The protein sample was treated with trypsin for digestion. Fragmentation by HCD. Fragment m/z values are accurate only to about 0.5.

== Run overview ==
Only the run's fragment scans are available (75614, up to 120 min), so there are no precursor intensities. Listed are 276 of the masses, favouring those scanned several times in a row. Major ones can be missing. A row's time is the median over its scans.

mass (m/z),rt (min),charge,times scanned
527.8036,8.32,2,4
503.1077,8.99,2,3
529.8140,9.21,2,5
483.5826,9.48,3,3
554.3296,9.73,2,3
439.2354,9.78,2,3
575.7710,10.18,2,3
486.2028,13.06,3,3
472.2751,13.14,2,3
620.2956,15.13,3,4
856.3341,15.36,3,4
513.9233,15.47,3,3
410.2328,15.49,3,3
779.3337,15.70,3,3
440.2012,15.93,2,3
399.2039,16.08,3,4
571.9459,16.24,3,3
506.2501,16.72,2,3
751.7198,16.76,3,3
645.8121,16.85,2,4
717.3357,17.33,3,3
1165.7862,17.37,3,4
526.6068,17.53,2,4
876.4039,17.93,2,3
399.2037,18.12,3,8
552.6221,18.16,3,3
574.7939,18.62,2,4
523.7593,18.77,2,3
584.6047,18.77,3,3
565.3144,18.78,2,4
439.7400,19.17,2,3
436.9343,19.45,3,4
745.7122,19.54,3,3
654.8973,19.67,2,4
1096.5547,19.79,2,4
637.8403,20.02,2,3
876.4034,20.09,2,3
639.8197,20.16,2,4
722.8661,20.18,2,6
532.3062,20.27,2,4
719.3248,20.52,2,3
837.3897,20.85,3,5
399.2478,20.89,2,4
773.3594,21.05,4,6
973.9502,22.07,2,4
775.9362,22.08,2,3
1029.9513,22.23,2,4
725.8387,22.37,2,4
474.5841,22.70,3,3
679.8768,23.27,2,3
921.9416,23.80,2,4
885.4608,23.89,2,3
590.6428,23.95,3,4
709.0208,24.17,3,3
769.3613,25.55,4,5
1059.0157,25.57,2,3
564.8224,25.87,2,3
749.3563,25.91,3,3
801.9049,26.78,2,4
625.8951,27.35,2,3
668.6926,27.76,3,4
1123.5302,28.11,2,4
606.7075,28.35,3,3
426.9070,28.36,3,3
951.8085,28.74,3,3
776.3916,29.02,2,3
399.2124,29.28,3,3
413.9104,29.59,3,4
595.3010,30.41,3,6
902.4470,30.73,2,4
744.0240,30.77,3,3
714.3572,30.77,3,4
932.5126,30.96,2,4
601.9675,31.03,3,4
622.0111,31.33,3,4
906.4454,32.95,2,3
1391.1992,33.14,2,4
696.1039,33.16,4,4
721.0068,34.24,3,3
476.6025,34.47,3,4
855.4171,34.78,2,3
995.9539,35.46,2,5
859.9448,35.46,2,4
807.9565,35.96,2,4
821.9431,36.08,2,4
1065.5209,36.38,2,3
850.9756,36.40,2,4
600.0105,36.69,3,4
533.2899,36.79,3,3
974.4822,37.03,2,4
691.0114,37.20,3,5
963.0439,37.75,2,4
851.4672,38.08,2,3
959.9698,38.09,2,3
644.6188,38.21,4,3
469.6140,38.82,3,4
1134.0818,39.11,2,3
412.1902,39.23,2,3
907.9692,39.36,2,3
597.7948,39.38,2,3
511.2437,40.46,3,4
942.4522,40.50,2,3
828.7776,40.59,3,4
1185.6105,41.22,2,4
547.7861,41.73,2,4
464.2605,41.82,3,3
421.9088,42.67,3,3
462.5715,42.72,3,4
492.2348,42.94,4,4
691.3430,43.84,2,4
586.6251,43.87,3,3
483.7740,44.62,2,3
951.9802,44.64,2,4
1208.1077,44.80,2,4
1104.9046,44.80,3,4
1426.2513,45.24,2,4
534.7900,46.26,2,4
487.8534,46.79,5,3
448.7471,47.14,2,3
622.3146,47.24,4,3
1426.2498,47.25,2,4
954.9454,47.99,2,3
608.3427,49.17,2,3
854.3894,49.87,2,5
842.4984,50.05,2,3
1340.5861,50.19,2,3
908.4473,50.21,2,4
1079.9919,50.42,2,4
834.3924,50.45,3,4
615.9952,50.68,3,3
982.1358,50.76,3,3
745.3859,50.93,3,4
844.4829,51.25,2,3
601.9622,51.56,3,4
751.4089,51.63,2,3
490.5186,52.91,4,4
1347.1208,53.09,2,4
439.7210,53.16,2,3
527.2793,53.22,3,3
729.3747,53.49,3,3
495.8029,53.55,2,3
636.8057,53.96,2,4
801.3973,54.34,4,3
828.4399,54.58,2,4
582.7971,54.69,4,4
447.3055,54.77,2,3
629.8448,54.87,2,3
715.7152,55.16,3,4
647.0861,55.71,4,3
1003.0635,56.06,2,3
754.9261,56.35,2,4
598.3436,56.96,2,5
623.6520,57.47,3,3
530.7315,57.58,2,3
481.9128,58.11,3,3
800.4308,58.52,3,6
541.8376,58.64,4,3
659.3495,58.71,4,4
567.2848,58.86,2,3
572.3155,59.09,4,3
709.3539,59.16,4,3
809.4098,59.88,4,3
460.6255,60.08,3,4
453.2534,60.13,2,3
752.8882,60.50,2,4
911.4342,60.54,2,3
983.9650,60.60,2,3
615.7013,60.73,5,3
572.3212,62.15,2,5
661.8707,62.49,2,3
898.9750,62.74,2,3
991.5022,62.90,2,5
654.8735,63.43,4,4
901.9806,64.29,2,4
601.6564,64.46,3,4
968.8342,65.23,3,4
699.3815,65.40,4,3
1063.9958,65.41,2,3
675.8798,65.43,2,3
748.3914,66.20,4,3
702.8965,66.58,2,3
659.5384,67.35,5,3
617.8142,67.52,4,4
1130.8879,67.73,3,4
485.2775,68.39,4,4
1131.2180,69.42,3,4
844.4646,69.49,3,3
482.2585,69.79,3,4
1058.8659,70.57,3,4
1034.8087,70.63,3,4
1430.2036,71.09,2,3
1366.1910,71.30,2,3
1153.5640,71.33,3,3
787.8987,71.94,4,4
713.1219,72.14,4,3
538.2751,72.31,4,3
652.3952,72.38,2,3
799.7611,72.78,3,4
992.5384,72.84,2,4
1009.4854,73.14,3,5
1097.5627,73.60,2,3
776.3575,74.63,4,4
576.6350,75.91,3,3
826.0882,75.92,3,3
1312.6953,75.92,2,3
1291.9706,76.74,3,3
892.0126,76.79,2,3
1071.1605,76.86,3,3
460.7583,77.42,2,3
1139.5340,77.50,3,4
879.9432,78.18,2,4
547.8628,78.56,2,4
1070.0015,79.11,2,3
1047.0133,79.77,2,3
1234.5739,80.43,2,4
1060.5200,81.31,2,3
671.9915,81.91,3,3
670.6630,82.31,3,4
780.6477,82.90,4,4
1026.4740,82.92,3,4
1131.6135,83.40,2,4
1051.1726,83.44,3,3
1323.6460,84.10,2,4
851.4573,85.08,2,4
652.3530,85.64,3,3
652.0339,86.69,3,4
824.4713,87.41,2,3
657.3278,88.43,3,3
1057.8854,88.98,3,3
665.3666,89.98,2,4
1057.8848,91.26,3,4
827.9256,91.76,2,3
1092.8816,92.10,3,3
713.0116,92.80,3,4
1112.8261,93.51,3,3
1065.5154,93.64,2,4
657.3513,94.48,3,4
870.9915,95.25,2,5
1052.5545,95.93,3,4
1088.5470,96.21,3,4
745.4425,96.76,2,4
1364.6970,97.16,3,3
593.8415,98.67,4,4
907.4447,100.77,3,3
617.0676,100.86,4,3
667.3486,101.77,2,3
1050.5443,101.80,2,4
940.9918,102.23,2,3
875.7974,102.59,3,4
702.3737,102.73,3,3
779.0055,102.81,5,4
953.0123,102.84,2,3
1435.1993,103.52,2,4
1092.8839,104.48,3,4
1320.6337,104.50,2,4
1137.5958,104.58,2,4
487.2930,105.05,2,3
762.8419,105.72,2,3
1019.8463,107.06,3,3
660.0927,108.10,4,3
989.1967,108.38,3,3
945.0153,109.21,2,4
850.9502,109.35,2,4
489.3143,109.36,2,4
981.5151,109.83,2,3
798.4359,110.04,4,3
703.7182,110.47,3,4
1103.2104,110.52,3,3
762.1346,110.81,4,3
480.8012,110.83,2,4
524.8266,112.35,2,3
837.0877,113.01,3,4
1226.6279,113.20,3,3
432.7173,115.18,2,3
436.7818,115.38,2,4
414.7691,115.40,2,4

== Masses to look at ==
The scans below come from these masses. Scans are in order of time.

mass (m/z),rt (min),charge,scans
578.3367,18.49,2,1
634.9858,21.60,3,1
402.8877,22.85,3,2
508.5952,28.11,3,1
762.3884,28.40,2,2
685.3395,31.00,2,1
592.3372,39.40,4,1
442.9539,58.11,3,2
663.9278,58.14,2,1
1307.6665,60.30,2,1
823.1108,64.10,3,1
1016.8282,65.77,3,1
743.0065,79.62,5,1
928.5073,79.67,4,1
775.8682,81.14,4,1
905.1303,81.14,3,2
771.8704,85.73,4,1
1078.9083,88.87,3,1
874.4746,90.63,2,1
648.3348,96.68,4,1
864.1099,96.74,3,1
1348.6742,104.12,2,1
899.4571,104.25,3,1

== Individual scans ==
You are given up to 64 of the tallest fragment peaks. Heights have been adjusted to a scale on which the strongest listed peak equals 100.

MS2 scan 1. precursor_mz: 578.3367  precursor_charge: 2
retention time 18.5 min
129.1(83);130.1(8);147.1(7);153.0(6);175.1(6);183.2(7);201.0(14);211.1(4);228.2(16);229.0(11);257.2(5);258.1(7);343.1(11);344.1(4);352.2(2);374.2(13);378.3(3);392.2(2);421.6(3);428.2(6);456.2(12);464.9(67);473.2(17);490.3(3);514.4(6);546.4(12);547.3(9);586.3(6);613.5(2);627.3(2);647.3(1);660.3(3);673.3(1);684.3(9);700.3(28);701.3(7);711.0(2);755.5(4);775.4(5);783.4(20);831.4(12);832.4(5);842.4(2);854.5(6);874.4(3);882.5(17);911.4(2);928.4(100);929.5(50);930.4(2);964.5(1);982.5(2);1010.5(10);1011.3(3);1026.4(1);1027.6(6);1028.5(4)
ID: KVPMNIVAQR
Confidence: 99%
Identified fragments: {"928.4": "y8+", "464.9": "y8++", "929.5": "y8+ isotope", "700.3": "y6+", "473.2": "y4+", "228.2": "b2+", "374.2": "y3+", "456.2": "b4+", "831.4": "y7+", "1010.5": "y9-NH3+", "701.3": "y6+ isotope", "175.1": "y1+", "514.4": "y9++", "586.3": "y5+", "428.2": "a4+", "1027.6": "y9+", "832.4": "y7+ isotope", "211.1": "b2-NH3+", "1028.5": "y9+ isotope", "1011.3": "y9-NH3+ isotope", "911.4": "y8-NH3+", "964.5": "b9-NH3+"}

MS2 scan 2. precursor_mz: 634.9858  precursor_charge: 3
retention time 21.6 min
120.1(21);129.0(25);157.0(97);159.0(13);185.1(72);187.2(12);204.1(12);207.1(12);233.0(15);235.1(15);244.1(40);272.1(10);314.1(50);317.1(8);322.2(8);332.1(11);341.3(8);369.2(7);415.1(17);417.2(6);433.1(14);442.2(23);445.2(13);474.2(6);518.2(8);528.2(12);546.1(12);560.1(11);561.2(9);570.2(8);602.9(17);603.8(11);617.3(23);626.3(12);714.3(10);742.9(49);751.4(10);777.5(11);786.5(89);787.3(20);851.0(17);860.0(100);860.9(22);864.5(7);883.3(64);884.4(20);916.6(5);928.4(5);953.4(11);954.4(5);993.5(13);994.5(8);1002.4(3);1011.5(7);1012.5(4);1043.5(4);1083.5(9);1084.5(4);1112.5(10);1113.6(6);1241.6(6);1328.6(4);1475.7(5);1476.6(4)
ID: ALFSGGEETKP[Oxidation]TEQPAPK
Confidence: 55%
Alternative assignments: ALFSGGEETKPTEQP[Oxidation]APK (20%); none of these (25%)
Positional isomers that this scan does not fully resolve.
Identified fragments, assuming the first: {"860.0": "y16++", "157.0": "a2+", "786.5": "y15++", "185.1": "b2+", "883.3": "y8+", "314.1": "b3-H2O+", "742.9": "y14++", "244.1": "y2+", "129.0": "y1-H2O+", "442.2": "y8++", "120.1": "immonium F", "884.4": "y8+ isotope", "851.0": "y16-H2O++", "993.5": "y9-H2O+", "332.1": "b3+", "777.5": "y15-H2O++", "714.3": "y13++", "1112.5": "y10+", "1011.5": "y9+", "1113.6": "y10+ isotope", "1241.6": "y11+", "916.6": "y17++", "1012.5": "y9+ isotope", "1002.4": "b10-H2O+"}

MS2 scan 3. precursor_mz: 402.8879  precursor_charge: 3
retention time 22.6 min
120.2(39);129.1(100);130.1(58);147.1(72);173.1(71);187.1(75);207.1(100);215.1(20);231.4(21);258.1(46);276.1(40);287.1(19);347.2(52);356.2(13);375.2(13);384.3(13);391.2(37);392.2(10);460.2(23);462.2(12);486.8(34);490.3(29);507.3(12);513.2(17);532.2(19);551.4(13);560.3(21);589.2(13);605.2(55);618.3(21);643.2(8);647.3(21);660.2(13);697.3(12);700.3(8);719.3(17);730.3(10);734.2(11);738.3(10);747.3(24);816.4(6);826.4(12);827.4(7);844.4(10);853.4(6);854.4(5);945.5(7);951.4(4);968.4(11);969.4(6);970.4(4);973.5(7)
ID: SFRVQELAEK
Confidence: 99%
Identified fragments: {"129.1": "y1-H2O+", "207.1": "a2+", "147.1": "y1+", "347.2": "y3+", "258.1": "y2-H2O+", "276.1": "y2+", "120.2": "immonium F", "391.2": "b3+", "486.8": "y8++", "490.3": "b4+", "747.3": "b6+", "460.2": "y4+", "560.3": "y9++", "618.3": "b5+", "551.4": "y9-H2O++", "589.2": "y5+", "462.2": "a4+", "392.2": "b3+ isotope", "730.3": "b6-NH3+", "700.3": "y6-NH3+", "816.4": "y7+"}

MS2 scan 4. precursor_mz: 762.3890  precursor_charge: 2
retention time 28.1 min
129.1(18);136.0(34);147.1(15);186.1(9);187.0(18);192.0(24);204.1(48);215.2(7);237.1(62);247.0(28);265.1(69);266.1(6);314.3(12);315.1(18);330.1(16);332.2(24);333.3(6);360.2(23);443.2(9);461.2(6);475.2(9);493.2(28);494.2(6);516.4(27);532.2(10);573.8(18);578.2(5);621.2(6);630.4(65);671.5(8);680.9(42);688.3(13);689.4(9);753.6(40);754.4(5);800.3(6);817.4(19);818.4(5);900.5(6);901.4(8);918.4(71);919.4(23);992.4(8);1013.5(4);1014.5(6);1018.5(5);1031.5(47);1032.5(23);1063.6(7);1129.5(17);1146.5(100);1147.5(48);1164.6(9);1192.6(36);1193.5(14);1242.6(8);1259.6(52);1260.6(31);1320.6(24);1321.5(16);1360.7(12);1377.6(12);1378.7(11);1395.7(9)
ID: YTIDLTERAEQGK
Confidence: 99%
Identified fragments: {"1146.5": "y10+", "918.4": "y8+", "265.1": "b2+", "630.4": "y11++", "237.1": "a2+", "1259.6": "y11+", "204.1": "y2+", "1147.5": "y10+ isotope", "1031.5": "y9+", "680.9": "y12++", "753.6": "p-H2O++", "1192.6": "b10+", "1260.6": "y11+ isotope", "247.0": "b2-H2O+", "493.2": "b4+", "516.4": "y9++", "332.2": "y3+", "1320.6": "b11+", "919.4": "y8+ isotope", "1032.5": "y9+ isotope", "360.2": "b3-H2O+", "817.4": "y7+", "315.1": "y3-NH3+", "573.8": "y10++", "129.1": "y1-H2O+", "187.0": "y2-NH3+", "1129.5": "y10-NH3+", "1321.5": "b11+ isotope", "147.1": "y1+", "1193.5": "b10+ isotope", "688.3": "y6+", "1377.6": "b12+", "1360.7": "y12+", "1378.7": "b12+ isotope", "532.2": "y5+", "475.2": "b4-H2O+", "443.2": "y4-H2O+", "186.1": "y2-H2O+", "1242.6": "y11-NH3+", "992.4": "b8+", "901.4": "y8-NH3+", "1063.6": "b9+", "900.5": "y8-H2O+", "800.3": "y7-NH3+", "494.2": "b4+ isotope", "461.2": "y4+", "621.2": "y11-H2O++", "1014.5": "y9-NH3+", "578.2": "a5+", "1013.5": "y9-H2O+"}

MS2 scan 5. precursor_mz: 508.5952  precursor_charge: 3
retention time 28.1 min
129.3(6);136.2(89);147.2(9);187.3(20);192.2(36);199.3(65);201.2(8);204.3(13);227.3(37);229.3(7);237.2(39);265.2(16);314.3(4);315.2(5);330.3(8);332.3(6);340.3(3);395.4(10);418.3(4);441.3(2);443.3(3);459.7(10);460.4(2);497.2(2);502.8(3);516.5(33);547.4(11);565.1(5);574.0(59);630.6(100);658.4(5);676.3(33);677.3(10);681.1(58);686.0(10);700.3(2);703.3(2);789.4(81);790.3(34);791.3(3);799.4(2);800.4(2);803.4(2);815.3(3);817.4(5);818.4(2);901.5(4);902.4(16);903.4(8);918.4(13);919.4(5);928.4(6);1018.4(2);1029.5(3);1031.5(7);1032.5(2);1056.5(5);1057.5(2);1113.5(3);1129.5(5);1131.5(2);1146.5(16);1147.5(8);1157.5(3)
The same neutral mass as scan 4, at another charge and at about the same time. The peaks in common include scan 4's y7+, y8+, y9+, y9++, y10+, y10++, y11++ and y12++.
ID: YTIDLTERAEQGK
Confidence: 99%
Identified fragments: {"630.6": "y11++", "136.2": "immonium Y", "574.0": "y10++", "681.1": "y12++", "237.2": "a2+", "516.5": "y9++", "187.3": "y2-NH3+", "265.2": "b2+", "1146.5": "y10+", "204.3": "y2+", "918.4": "y8+", "459.7": "y8++", "147.2": "y1+", "1147.5": "y10+ isotope", "1031.5": "y9+", "332.3": "y3+", "315.2": "y3-NH3+", "817.4": "y7+", "919.4": "y8+ isotope", "901.5": "y8-NH3+", "314.3": "y3-H2O+", "502.8": "p-H2O+++", "443.3": "y4-H2O+", "1032.5": "y9+ isotope"}

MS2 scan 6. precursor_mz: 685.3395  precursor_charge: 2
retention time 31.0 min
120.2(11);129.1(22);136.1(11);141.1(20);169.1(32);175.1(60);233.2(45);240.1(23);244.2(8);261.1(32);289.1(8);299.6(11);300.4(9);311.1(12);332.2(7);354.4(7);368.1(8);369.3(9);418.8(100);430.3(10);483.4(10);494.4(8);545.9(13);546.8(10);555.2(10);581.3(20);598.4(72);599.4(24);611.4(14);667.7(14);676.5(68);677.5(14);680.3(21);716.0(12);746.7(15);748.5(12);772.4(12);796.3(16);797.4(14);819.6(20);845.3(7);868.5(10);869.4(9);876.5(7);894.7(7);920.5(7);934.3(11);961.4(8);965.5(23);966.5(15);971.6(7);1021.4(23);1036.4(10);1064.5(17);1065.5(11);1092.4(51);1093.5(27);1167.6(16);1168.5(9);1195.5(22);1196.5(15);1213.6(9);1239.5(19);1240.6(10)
ID: IFASDRVSGMMR
Confidence: 99%
Identified fragments: {"418.8": "y7++", "598.4": "b11++", "676.5": "p-H2O++", "175.1": "y1+", "233.2": "a2+", "261.1": "b2+", "1021.4": "y9-NH3+", "1195.5": "b11+", "680.3": "y6+", "581.3": "y5+", "1239.5": "y11-NH3+", "1064.5": "b10+", "1167.6": "a11+", "1196.5": "b11+ isotope", "772.4": "b7-NH3+", "934.3": "y8-NH3+", "1065.5": "b10+ isotope", "120.2": "immonium F", "555.2": "y10++", "1240.6": "y11-NH3+ isotope", "494.4": "y4+", "289.1": "y2-NH3+", "244.2": "b2-NH3+", "332.2": "b3+", "876.5": "b8+"}

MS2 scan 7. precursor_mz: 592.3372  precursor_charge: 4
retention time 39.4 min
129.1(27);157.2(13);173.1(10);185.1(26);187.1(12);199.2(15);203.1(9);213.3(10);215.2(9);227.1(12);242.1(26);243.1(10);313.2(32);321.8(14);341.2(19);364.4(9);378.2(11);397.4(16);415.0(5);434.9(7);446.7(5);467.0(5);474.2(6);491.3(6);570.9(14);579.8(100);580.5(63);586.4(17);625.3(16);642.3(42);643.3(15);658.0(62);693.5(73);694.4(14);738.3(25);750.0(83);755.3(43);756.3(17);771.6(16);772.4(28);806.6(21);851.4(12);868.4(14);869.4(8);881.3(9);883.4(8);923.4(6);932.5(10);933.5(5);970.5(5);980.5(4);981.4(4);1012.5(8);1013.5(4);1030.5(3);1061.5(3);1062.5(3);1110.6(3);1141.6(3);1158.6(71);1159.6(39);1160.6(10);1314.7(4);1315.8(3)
ID: ITANQNLIIAGVPESEKAKIEK
Confidence: 99%
Identified fragments: {"579.8": "y10++", "750.0": "y14++", "693.5": "y13++", "1158.6": "y10+", "658.0": "y12++", "755.3": "b7+", "642.3": "b6+", "1159.6": "y10+ isotope", "129.1": "y1-H2O+", "738.3": "b7-NH3+", "806.6": "y15++", "756.3": "b7+ isotope", "625.3": "b6-NH3+", "643.3": "b6+ isotope", "321.8": "b6++", "868.4": "b8+", "187.1": "a2+", "851.4": "b8-NH3+", "378.2": "b7++", "932.5": "y8+", "215.2": "b2+", "869.4": "b8+ isotope", "434.9": "b8++", "491.3": "b9++", "467.0": "y8++", "933.5": "y8+ isotope", "980.5": "b19-H2O++", "1314.7": "y12+", "1061.5": "y9+", "1315.8": "y12+ isotope", "1110.6": "b21++", "1141.6": "y10-NH3+"}

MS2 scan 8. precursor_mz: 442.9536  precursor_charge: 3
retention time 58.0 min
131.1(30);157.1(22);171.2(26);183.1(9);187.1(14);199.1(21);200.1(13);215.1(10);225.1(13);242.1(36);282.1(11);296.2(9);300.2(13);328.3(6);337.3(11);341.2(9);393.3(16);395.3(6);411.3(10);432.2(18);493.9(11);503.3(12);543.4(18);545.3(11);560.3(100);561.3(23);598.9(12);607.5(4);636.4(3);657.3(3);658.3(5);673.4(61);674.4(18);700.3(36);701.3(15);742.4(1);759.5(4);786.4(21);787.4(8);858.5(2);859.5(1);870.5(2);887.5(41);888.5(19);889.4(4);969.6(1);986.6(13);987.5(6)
ID: LQVVTLLGSLRK
Confidence: 99%
Identified fragments: {"560.3": "y5+", "673.4": "y6+", "887.5": "y8+", "242.1": "b2+", "171.2": "b3++", "561.3": "y5+ isotope", "786.4": "y7+", "888.5": "y8+ isotope", "543.4": "y10++", "674.4": "y6+ isotope", "986.6": "y9+", "225.1": "b2-NH3+ or y6+++", "503.3": "y4+", "337.3": "y6++", "493.9": "y9++", "341.2": "b3+", "787.4": "y7+ isotope", "987.5": "y9+ isotope", "607.5": "y11++", "636.4": "b6-H2O+", "870.5": "y8-NH3+"}

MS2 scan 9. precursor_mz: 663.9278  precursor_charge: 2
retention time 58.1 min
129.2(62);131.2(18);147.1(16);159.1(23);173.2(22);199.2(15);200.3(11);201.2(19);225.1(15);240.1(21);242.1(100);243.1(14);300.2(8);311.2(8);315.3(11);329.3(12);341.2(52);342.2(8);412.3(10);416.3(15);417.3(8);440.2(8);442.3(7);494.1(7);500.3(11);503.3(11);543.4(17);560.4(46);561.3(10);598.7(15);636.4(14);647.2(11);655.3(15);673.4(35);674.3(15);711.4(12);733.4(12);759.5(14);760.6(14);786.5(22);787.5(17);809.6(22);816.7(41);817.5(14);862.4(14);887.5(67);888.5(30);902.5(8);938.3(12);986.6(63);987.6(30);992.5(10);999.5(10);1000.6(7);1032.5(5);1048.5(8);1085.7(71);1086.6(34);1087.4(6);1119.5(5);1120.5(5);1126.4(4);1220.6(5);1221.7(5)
Same neutral mass as scan 8, at another charge and at about the same time. The peaks in common include that scan's b3+, y4+, y5+, y6+, y7+, y8+, y9+ and y9++.
ID: LQVVTLLGSLRK
Confidence: 99%
Identified fragments: {"242.1": "b2+", "1085.7": "y10+", "887.5": "y8+", "986.6": "y9+", "129.2": "y1-H2O+", "341.2": "b3+", "560.4": "y5+", "673.4": "y6+", "1086.6": "y10+ isotope", "888.5": "y8+ isotope", "987.6": "y9+ isotope", "786.5": "y7+", "543.4": "y10++ or y5-NH3+", "147.1": "y1+", "416.3": "y3+", "674.3": "y6+ isotope", "225.1": "b2-NH3+", "636.4": "b6-H2O+", "503.3": "y4+", "561.3": "y5+ isotope", "412.3": "a4+", "440.2": "b4+", "494.1": "y9++"}

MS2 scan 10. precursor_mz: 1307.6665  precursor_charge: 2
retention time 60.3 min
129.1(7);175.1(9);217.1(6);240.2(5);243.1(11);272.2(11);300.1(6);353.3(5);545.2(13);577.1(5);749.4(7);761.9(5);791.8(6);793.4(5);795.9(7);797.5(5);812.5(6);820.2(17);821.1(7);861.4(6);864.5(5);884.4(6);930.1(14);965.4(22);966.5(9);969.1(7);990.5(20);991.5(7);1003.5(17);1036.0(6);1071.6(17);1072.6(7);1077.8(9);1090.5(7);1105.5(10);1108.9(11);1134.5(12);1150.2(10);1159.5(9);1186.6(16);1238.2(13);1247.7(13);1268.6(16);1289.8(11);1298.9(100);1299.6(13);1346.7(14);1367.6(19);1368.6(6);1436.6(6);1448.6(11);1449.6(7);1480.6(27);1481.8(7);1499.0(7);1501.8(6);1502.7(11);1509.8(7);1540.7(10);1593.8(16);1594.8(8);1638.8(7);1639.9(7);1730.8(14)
ID: ELGVNQDKHLIVYDEGNLFSAPR
Confidence: 99%
Identified fragments: {"1298.9": "p-H2O++", "1480.6": "y13+", "990.5": "y9+", "1367.6": "y12+", "1003.5": "b9-H2O+", "1186.6": "y21++", "1593.8": "y14+", "1268.6": "y11+", "1346.7": "b12+", "930.1": "y16++", "1730.8": "y15+", "1247.7": "b11+", "1134.5": "b10+", "272.2": "y2+ or a3+", "243.1": "b2+", "1108.9": "y19++", "1105.5": "y10+", "175.1": "y1+", "1594.8": "y14+ isotope", "991.5": "y9+ isotope", "1509.8": "b13+", "1368.6": "y12+ isotope", "300.1": "b3+", "861.4": "y8+", "884.4": "b8+", "797.5": "y14++"}

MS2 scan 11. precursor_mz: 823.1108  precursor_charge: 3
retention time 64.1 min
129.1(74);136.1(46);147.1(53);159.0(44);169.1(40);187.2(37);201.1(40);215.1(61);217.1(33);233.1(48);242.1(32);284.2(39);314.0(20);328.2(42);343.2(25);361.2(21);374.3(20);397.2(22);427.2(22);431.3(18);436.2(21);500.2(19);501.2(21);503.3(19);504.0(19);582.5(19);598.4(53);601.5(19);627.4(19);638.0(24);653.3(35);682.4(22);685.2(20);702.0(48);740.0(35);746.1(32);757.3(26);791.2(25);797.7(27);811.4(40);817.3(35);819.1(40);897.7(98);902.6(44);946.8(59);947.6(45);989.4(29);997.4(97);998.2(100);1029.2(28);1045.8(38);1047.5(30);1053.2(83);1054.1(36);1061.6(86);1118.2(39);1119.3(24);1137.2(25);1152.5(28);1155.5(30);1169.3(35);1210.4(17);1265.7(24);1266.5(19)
ID: MTIQTVGDEKVLEQIEKQLHK
Confidence: 99%
Identified fragments: {"897.7": "y15++", "997.4": "y17++", "1061.6": "y18++", "129.1": "y1-H2O+", "215.1": "b2-H2O+", "946.8": "y16++", "147.1": "y1+", "233.1": "b2+", "328.2": "b3-H2O+", "811.4": "y13++", "1118.2": "y19++", "284.2": "y2+", "653.3": "y5+", "817.3": "p-H2O+++", "746.1": "y19+++", "1152.5": "y9+ or b20-H2O++", "1265.7": "y10+", "397.2": "y3+", "1266.5": "y10+ isotope"}

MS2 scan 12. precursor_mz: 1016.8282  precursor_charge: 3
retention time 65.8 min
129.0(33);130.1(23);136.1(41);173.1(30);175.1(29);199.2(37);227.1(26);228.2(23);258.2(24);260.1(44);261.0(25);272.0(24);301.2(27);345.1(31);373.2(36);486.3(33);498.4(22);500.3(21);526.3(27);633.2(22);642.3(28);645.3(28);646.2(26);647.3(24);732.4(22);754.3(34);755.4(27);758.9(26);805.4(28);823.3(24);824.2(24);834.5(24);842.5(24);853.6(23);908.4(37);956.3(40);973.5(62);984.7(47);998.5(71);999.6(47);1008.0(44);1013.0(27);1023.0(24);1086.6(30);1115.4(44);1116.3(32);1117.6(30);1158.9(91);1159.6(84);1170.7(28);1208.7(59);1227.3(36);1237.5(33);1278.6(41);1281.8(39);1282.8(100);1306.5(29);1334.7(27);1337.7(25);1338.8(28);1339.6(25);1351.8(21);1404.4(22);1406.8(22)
ID: SGDLLFVSGQVGSREDGTPEPDFQQQVR
Confidence: 99%
Identified fragments: {"1158.9": "y21++", "973.5": "y17++", "1208.7": "y22++", "1115.4": "y20++", "260.1": "b3+", "373.2": "b4+", "486.3": "b5+", "175.1": "y1+", "1338.8": "y24++", "805.4": "y6+", "1023.0": "y18++", "823.3": "y14++", "732.4": "b7+", "633.2": "b6+"}

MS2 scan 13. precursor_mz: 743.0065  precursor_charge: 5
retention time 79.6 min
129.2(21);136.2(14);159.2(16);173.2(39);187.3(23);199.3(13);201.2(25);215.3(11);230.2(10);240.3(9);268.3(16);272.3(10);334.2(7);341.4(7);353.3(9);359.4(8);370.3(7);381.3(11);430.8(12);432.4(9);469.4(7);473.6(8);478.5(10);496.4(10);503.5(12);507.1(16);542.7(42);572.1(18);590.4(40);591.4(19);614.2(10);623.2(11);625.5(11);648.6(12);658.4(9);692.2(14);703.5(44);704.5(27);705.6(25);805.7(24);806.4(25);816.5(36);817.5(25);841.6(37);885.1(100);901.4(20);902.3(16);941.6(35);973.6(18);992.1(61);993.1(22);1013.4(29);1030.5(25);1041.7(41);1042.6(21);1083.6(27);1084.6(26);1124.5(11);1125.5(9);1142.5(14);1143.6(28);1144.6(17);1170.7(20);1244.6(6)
ID: SLFK[Acetyl]LQTLGLTQGTVVTISAEGEDEQKAVEHLVK
Confidence: 70%
Alternative assignments: none of these (30%)
Identified fragments: {"885.1": "y16++", "992.1": "y18++", "1041.7": "y19++", "173.2": "a2+", "841.6": "y15++", "941.6": "y17++", "1013.4": "b9-NH3+", "1143.6": "b10+", "201.2": "b2+", "1030.5": "b9+", "973.6": "b8+", "1144.6": "b10+ isotope", "430.8": "b7++", "625.5": "y5+", "496.4": "y4+", "359.4": "y3+", "341.4": "y3-H2O+", "1244.6": "b11+"}

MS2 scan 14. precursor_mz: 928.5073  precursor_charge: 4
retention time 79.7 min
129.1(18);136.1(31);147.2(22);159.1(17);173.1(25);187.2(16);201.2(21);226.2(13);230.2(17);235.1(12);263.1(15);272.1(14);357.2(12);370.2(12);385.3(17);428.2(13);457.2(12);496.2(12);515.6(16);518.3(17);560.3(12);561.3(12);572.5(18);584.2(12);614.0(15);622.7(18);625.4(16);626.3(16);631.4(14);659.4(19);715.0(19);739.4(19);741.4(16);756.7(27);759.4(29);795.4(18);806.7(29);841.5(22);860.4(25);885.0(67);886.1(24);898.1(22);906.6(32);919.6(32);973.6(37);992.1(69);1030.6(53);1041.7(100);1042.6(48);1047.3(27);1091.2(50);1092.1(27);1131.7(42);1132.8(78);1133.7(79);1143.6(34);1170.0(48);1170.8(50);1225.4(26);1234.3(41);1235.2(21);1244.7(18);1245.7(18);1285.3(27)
ID: SLFK[Trimethyl]LQTLGLTQGTVVTISAEGEDEQKAVEHLVK
Confidence: 85%
Alternative assignments: none of these (15%)
Identified fragments: {"1041.7": "y19++", "992.1": "y18++", "885.0": "y16++", "1030.6": "b9+", "1091.2": "y20++", "1170.0": "y22++", "1234.3": "y23++", "973.6": "b8+", "1143.6": "b10+", "759.4": "b6+", "173.1": "a2+", "860.4": "b7+", "841.5": "y15++", "147.2": "y1+", "201.2": "b2+", "1244.7": "b11+", "129.1": "y1-H2O+", "572.5": "b10++", "795.4": "y7+", "518.3": "b4+", "741.4": "b6-H2O+ or y13++", "625.4": "y5+", "631.4": "b5+", "496.2": "y4+"}

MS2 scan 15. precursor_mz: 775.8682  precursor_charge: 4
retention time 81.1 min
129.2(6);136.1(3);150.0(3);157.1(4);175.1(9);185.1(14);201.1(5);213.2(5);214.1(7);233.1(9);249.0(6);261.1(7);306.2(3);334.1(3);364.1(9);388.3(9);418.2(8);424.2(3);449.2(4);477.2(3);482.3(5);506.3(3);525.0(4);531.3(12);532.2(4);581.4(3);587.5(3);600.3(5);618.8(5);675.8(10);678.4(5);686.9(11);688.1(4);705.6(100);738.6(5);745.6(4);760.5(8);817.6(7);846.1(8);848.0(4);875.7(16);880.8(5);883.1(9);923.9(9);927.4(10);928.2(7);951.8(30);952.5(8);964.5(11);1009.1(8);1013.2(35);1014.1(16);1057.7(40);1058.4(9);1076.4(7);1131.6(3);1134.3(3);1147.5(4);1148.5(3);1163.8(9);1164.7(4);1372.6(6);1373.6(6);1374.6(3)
ID: TM[Oxidation]DIGGDKELPYMNFPKEENPFLGWR
Confidence: 99%
Identified fragments: {"1013.2": "y16++", "951.8": "y24+++", "875.7": "y22+++", "531.3": "y4+", "686.9": "y11++", "964.5": "y15++", "675.8": "y16+++", "1163.8": "b20++", "175.1": "y1+", "388.3": "y6++", "883.1": "y14++", "364.1": "b3+", "760.5": "y12++", "418.2": "y3+", "817.6": "y13++", "1076.4": "b10+", "1372.6": "y11+", "249.0": "b2+", "1373.6": "y11+ isotope", "482.3": "b9++", "678.4": "y5+", "1147.5": "y9+", "157.1": "y1-H2O+", "449.2": "a4+", "532.2": "y4+ isotope", "136.1": "immonium Y", "477.2": "b4+", "1148.5": "y9+ isotope", "1134.3": "y18++", "506.3": "a5+", "587.5": "b11++"}

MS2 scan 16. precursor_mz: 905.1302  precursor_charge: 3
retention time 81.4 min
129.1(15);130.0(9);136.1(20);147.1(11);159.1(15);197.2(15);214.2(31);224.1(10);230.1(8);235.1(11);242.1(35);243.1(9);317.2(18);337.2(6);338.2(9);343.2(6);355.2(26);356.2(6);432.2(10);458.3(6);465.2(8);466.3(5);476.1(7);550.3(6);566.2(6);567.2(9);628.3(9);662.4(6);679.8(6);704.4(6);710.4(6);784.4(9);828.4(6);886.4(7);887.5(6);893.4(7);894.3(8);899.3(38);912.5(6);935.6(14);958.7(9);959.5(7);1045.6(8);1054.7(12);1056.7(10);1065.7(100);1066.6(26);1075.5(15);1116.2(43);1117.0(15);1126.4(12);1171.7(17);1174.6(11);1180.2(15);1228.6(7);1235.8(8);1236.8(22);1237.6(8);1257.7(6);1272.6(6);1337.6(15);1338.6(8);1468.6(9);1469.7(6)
ID: QLIQTPYGSAWMYVYQRPVDGLK
Confidence: 99%
Identified fragments: {"1065.7": "y18++", "1116.2": "y19++", "899.3": "p-H2O+++", "242.1": "b2+", "214.2": "a2+", "355.2": "b3+", "1236.8": "y21++", "136.1": "immonium Y", "317.2": "y3+", "1075.5": "y9+", "1180.2": "y20++", "159.1": "immonium W", "1337.6": "y11+", "129.1": "y1-H2O+", "935.6": "y16++", "147.1": "y1+", "1174.6": "y10+", "432.2": "y4+", "224.1": "b2-H2O+", "1056.7": "y18-H2O++", "567.2": "b5-NH3+", "338.2": "b3-NH3+", "784.4": "y7+", "628.3": "y6+", "1468.6": "y12+", "1338.6": "y11+ isotope", "465.2": "b4-H2O+", "1228.6": "b11-NH3+", "912.5": "y8+", "1469.7": "y12+ isotope", "566.2": "b5-H2O+", "337.2": "b3-H2O+", "356.2": "b3+ isotope", "679.8": "b12-H2O++"}

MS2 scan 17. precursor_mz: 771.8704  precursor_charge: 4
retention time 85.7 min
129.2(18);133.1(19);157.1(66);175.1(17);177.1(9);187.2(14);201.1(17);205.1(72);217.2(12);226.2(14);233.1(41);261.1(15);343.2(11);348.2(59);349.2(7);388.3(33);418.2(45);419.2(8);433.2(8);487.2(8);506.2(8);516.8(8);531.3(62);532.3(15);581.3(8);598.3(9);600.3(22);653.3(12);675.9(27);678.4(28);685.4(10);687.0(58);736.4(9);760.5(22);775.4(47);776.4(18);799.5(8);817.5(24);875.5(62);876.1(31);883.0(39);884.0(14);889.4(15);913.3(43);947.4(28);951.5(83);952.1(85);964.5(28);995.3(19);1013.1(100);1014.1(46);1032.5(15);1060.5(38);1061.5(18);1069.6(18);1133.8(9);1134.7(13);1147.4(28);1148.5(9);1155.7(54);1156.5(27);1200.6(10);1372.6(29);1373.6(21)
Against scan 15, the neutral mass is about 15.99 Da lighter. Shared peaks include that scan's y12++, y13++, y14++, y15++, y16++, y16+++, y22+++ and y24+++. Moved by the same mass, divided by the ion's charge: that scan's b2+ to 233.1, b3+ to 348.2, b10+ to 1060.5, b20++ to 1155.7.
ID: TMDIGGDKELPYMNFPKEENPFLGWR
Confidence: 99%
Identified fragments: {"1013.1": "y16++", "951.5": "y24+++", "205.1": "a2+", "157.1": "y1-H2O+", "531.3": "y4+", "875.5": "y22+++", "348.2": "b3+", "687.0": "y11++", "1155.7": "b20++", "775.4": "y6+", "418.2": "y3+", "913.3": "y23+++", "233.1": "b2+", "883.0": "y14++", "1060.5": "b10+", "388.3": "y6++", "1372.6": "y11+", "678.4": "y5+", "964.5": "y15++", "947.4": "b9+", "675.9": "y16+++", "817.5": "y13++", "760.5": "y12++", "1373.6": "y11+ isotope", "995.3": "y25+++", "1069.6": "y17++", "776.4": "y6+ isotope", "1061.5": "b10+ isotope", "175.1": "y1+", "532.3": "y4+ isotope", "1032.5": "a10+", "889.4": "y7+", "343.2": "y2-H2O+", "433.2": "a4+", "799.5": "y19+++", "419.2": "y3+ isotope"}

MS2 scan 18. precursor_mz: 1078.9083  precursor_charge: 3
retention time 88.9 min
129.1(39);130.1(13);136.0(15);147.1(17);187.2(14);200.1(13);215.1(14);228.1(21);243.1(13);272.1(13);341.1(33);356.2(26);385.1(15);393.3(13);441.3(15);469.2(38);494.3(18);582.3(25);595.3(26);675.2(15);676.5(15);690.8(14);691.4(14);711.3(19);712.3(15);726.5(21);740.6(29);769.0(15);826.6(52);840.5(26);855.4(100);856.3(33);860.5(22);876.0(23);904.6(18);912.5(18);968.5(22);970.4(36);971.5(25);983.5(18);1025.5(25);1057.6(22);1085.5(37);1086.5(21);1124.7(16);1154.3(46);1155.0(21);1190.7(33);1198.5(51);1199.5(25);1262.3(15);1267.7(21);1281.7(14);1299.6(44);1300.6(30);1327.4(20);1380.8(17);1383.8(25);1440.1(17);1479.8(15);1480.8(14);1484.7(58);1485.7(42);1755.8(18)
ID: unknown

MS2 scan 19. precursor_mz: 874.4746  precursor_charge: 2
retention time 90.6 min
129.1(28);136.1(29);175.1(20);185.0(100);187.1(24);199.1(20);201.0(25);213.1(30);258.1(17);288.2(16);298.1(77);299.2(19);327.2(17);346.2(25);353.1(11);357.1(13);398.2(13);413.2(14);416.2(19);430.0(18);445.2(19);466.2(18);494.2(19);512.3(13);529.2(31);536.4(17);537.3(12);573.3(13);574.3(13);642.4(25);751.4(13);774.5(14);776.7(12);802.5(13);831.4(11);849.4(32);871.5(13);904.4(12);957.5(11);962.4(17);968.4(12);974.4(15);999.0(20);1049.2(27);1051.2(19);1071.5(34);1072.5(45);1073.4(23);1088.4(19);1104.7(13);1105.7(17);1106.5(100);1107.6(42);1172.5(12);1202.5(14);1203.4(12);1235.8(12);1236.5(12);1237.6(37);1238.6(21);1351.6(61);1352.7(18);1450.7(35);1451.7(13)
ID: IAIVNMGSLFQ[Deamidated]QVAQK
Confidence: 55%
Alternative assignments: IAIVNMGSLFQQ[Deamidated]VAQK (40%)
Positional isomers that this scan does not fully resolve.
Identified fragments, assuming the first: {"185.0": "b2+", "1106.5": "y10+", "298.1": "b3+", "1351.6": "y12+", "1107.6": "y10+ isotope", "1237.6": "y11+", "1450.7": "y13+", "849.4": "y7+", "129.1": "y1-H2O+", "346.2": "y3+", "642.4": "b6+", "1238.6": "y11+ isotope", "445.2": "y4+", "494.2": "b5-NH3+", "1352.7": "y12+ isotope", "962.4": "y8+", "258.1": "y2-NH3+", "1451.7": "y13+ isotope", "573.3": "y5+", "831.4": "y7-H2O+"}

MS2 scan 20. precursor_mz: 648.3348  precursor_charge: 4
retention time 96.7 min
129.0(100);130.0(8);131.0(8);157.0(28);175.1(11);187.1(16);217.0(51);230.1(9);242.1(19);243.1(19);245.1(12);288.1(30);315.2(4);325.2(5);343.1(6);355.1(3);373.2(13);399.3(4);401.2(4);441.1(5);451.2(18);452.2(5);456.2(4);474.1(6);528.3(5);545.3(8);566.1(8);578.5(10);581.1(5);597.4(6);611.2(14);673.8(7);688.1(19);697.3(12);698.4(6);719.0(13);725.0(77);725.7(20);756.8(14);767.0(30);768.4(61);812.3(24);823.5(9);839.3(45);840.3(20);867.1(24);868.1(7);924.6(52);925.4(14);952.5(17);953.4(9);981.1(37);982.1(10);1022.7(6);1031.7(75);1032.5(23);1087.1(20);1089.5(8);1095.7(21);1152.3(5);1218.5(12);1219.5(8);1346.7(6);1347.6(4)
ID: GVMLQTLDSLWKEHLAAMDYLR
Confidence: 99%
Identified fragments: {"129.0": "a2+", "1031.7": "y17++", "768.4": "y6+", "924.6": "y15++", "839.3": "y7+", "981.1": "y16++", "767.0": "y12++", "288.1": "b3+ or y2+", "157.0": "b2+", "812.3": "y20+++", "867.1": "y14++", "1095.7": "y18++", "840.3": "y7+ isotope", "688.1": "y17+++", "451.2": "y3+", "952.5": "y8+", "1218.5": "y10+", "697.3": "y5+", "175.1": "y1+", "578.5": "y14+++", "823.5": "y13++", "953.4": "y8+ isotope", "1219.5": "y10+ isotope", "1089.5": "y9+", "566.1": "y4+", "545.3": "y9++", "673.8": "y11++", "698.4": "y5+ isotope", "1346.7": "y11+", "452.2": "y3+ isotope", "1347.6": "y11+ isotope", "401.2": "b4+"}

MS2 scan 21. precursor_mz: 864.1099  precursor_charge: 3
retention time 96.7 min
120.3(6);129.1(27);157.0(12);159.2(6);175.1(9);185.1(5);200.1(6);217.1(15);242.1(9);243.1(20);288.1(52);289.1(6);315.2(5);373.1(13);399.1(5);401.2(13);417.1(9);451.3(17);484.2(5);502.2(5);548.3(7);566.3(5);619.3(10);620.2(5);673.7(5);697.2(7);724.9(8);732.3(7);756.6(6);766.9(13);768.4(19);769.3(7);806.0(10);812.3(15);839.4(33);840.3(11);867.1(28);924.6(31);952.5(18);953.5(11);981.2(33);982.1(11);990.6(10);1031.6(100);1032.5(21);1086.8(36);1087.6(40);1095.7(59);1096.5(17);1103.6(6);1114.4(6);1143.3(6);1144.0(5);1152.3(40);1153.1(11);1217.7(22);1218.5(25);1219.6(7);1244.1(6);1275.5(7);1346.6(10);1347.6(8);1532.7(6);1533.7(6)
The same neutral mass as scan 20, in a different charge state and at about the same time. Shared peaks include scan 20's y11++, y12++, y14++, y15++, y16++, y17++, y18++ and y20+++.
ID: GVMLQTLDSLWKEHLAAMDYLR
Confidence: 99%
Identified fragments: {"1031.6": "y17++", "1095.7": "y18++", "288.1": "b3+ or y2+", "1152.3": "y19++ or b20++", "981.2": "y16++", "839.4": "y7+", "924.6": "y15++", "867.1": "y14++", "129.1": "a2+", "1218.5": "y10+", "1217.7": "y20++", "952.5": "y8+", "451.3": "y3+", "812.3": "y20+++", "373.1": "a4+", "401.2": "b4+", "766.9": "y12++", "157.0": "b2+", "840.3": "y7+ isotope", "953.5": "y8+ isotope", "1346.6": "y11+", "806.0": "b21+++ or y20-H2O+++", "175.1": "y1+", "1347.6": "y11+ isotope", "548.3": "y4-H2O+", "1219.6": "y10+ isotope", "697.2": "y5+", "1533.7": "y12+ isotope", "1532.7": "y12+", "159.2": "immonium W", "566.3": "y4+", "673.7": "y11++"}

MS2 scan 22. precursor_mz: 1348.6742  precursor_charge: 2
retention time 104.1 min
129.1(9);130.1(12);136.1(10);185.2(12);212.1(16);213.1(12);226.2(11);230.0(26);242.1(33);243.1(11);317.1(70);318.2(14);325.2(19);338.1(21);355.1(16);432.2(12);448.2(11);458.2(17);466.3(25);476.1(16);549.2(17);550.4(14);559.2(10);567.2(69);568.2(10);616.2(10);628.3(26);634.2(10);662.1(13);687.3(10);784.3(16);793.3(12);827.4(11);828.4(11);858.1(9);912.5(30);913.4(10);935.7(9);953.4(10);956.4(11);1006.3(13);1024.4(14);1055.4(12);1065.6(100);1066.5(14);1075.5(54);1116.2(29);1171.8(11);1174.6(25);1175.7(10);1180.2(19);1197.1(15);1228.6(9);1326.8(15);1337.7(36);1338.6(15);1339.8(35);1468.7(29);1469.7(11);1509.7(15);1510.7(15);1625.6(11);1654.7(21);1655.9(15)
Relative to scan 16, the neutral mass is about 17.03 Da lighter. Recurring here: scan 16's y9+, y10+, y11+, y12+, y16++, y18++, y19++ and y20++. Shifted by that mass: scan 16's b3+ to 338.1.
ID: [Gln->pyro-Glu]-QLIQTPYGSAWMYVYQRPVDGLK
Confidence: 90%
Identified fragments: {"1065.6": "y18++", "317.1": "y3+", "567.2": "b5+", "1075.5": "y9+", "1337.7": "y11+", "1339.8": "p-H2O++", "242.1": "y2-H2O+", "912.5": "y8+", "1468.7": "y12+", "1116.2": "y19++", "628.3": "y6+", "1174.6": "y10+", "466.3": "b4+", "338.1": "b3+", "1654.7": "y13+", "1180.2": "y20++", "549.2": "b5-H2O+", "784.3": "y7+", "1655.9": "y13+ isotope", "1338.6": "y11+ isotope", "1024.4": "b10-H2O+", "432.2": "y4+", "828.4": "y13++", "827.4": "b7+", "448.2": "b4-H2O+", "1469.7": "y12+ isotope", "568.2": "b5+ isotope", "1175.7": "y10+ isotope", "913.4": "y8+ isotope", "136.1": "immonium Y", "953.4": "b9-H2O+", "935.7": "y16++", "1228.6": "b11+", "129.1": "y1-H2O+"}

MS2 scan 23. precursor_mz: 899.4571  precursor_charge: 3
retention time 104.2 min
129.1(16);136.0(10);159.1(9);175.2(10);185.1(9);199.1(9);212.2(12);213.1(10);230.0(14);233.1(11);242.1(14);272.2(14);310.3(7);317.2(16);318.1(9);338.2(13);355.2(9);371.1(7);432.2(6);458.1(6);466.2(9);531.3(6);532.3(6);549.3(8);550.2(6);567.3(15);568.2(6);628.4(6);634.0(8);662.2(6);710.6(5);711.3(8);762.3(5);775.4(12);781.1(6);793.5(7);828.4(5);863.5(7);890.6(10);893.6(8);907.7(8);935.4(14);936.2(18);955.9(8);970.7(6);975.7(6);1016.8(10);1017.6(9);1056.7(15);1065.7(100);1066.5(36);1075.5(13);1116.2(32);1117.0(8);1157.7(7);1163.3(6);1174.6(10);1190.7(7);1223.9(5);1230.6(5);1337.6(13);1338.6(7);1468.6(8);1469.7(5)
Same neutral mass as scan 22, at another charge and at about the same time. Recurring here: that scan's y9+, y10+, y11+, y12+, y13++, y16++, y18++ and y19++.
ID: [Gln->pyro-Glu]-QLIQTPYGSAWMYVYQRPVDGLK
Confidence: 99%
Identified fragments: {"1065.7": "y18++", "1116.2": "y19++", "129.1": "y1-H2O+", "317.2": "y3+", "1056.7": "y18-H2O++", "567.3": "b5+", "242.1": "y2-H2O+", "935.4": "y16++", "1075.5": "y9+", "338.2": "b3+", "1337.6": "y11+", "1016.8": "y17++", "1174.6": "y10+", "136.0": "immonium Y", "159.1": "immonium W", "466.2": "b4+", "549.3": "b5-H2O+", "1468.6": "y12+", "1157.7": "y10-NH3+", "1338.6": "y11+ isotope", "863.5": "y14++", "310.3": "a3+", "1190.7": "b20++", "531.3": "y5+", "628.4": "y6+", "568.2": "b5+ isotope", "432.2": "y4+", "762.3": "b13++", "828.4": "y13++", "1469.7": "y12+ isotope"}

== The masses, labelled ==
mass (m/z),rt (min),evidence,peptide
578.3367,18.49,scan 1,KVPMNIVAQR
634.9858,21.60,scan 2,ALFSGGEETKP[Oxidation]TEQPAPK (uncertain)
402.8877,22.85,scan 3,SFRVQELAEK
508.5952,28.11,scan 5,YTIDLTERAEQGK
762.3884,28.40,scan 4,YTIDLTERAEQGK
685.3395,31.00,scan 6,IFASDRVSGMMR
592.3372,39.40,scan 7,ITANQNLIIAGVPESEKAKIEK
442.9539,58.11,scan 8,LQVVTLLGSLRK
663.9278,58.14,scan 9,LQVVTLLGSLRK
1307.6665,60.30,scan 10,ELGVNQDKHLIVYDEGNLFSAPR
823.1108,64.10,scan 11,MTIQTVGDEKVLEQIEKQLHK
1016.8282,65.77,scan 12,SGDLLFVSGQVGSREDGTPEPDFQQQVR
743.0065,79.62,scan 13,SLFK[Acetyl]LQTLGLTQGTVVTISAEGEDEQKAVEHLVK (uncertain)
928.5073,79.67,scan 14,SLFK[Trimethyl]LQTLGLTQGTVVTISAEGEDEQKAVEHLVK
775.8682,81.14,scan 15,TM[Oxidation]DIGGDKELPYMNFPKEENPFLGWR
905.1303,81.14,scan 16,QLIQTPYGSAWMYVYQRPVDGLK
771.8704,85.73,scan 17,TMDIGGDKELPYMNFPKEENPFLGWR
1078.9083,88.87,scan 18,not assigned
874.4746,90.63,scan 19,IAIVNMGSLFQ[Deamidated]QVAQK (site uncertain)
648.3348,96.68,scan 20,GVMLQTLDSLWKEHLAAMDYLR
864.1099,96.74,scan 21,GVMLQTLDSLWKEHLAAMDYLR
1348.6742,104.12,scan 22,[Gln->pyro-Glu]-QLIQTPYGSAWMYVYQRPVDGLK
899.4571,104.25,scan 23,[Gln->pyro-Glu]-QLIQTPYGSAWMYVYQRPVDGLK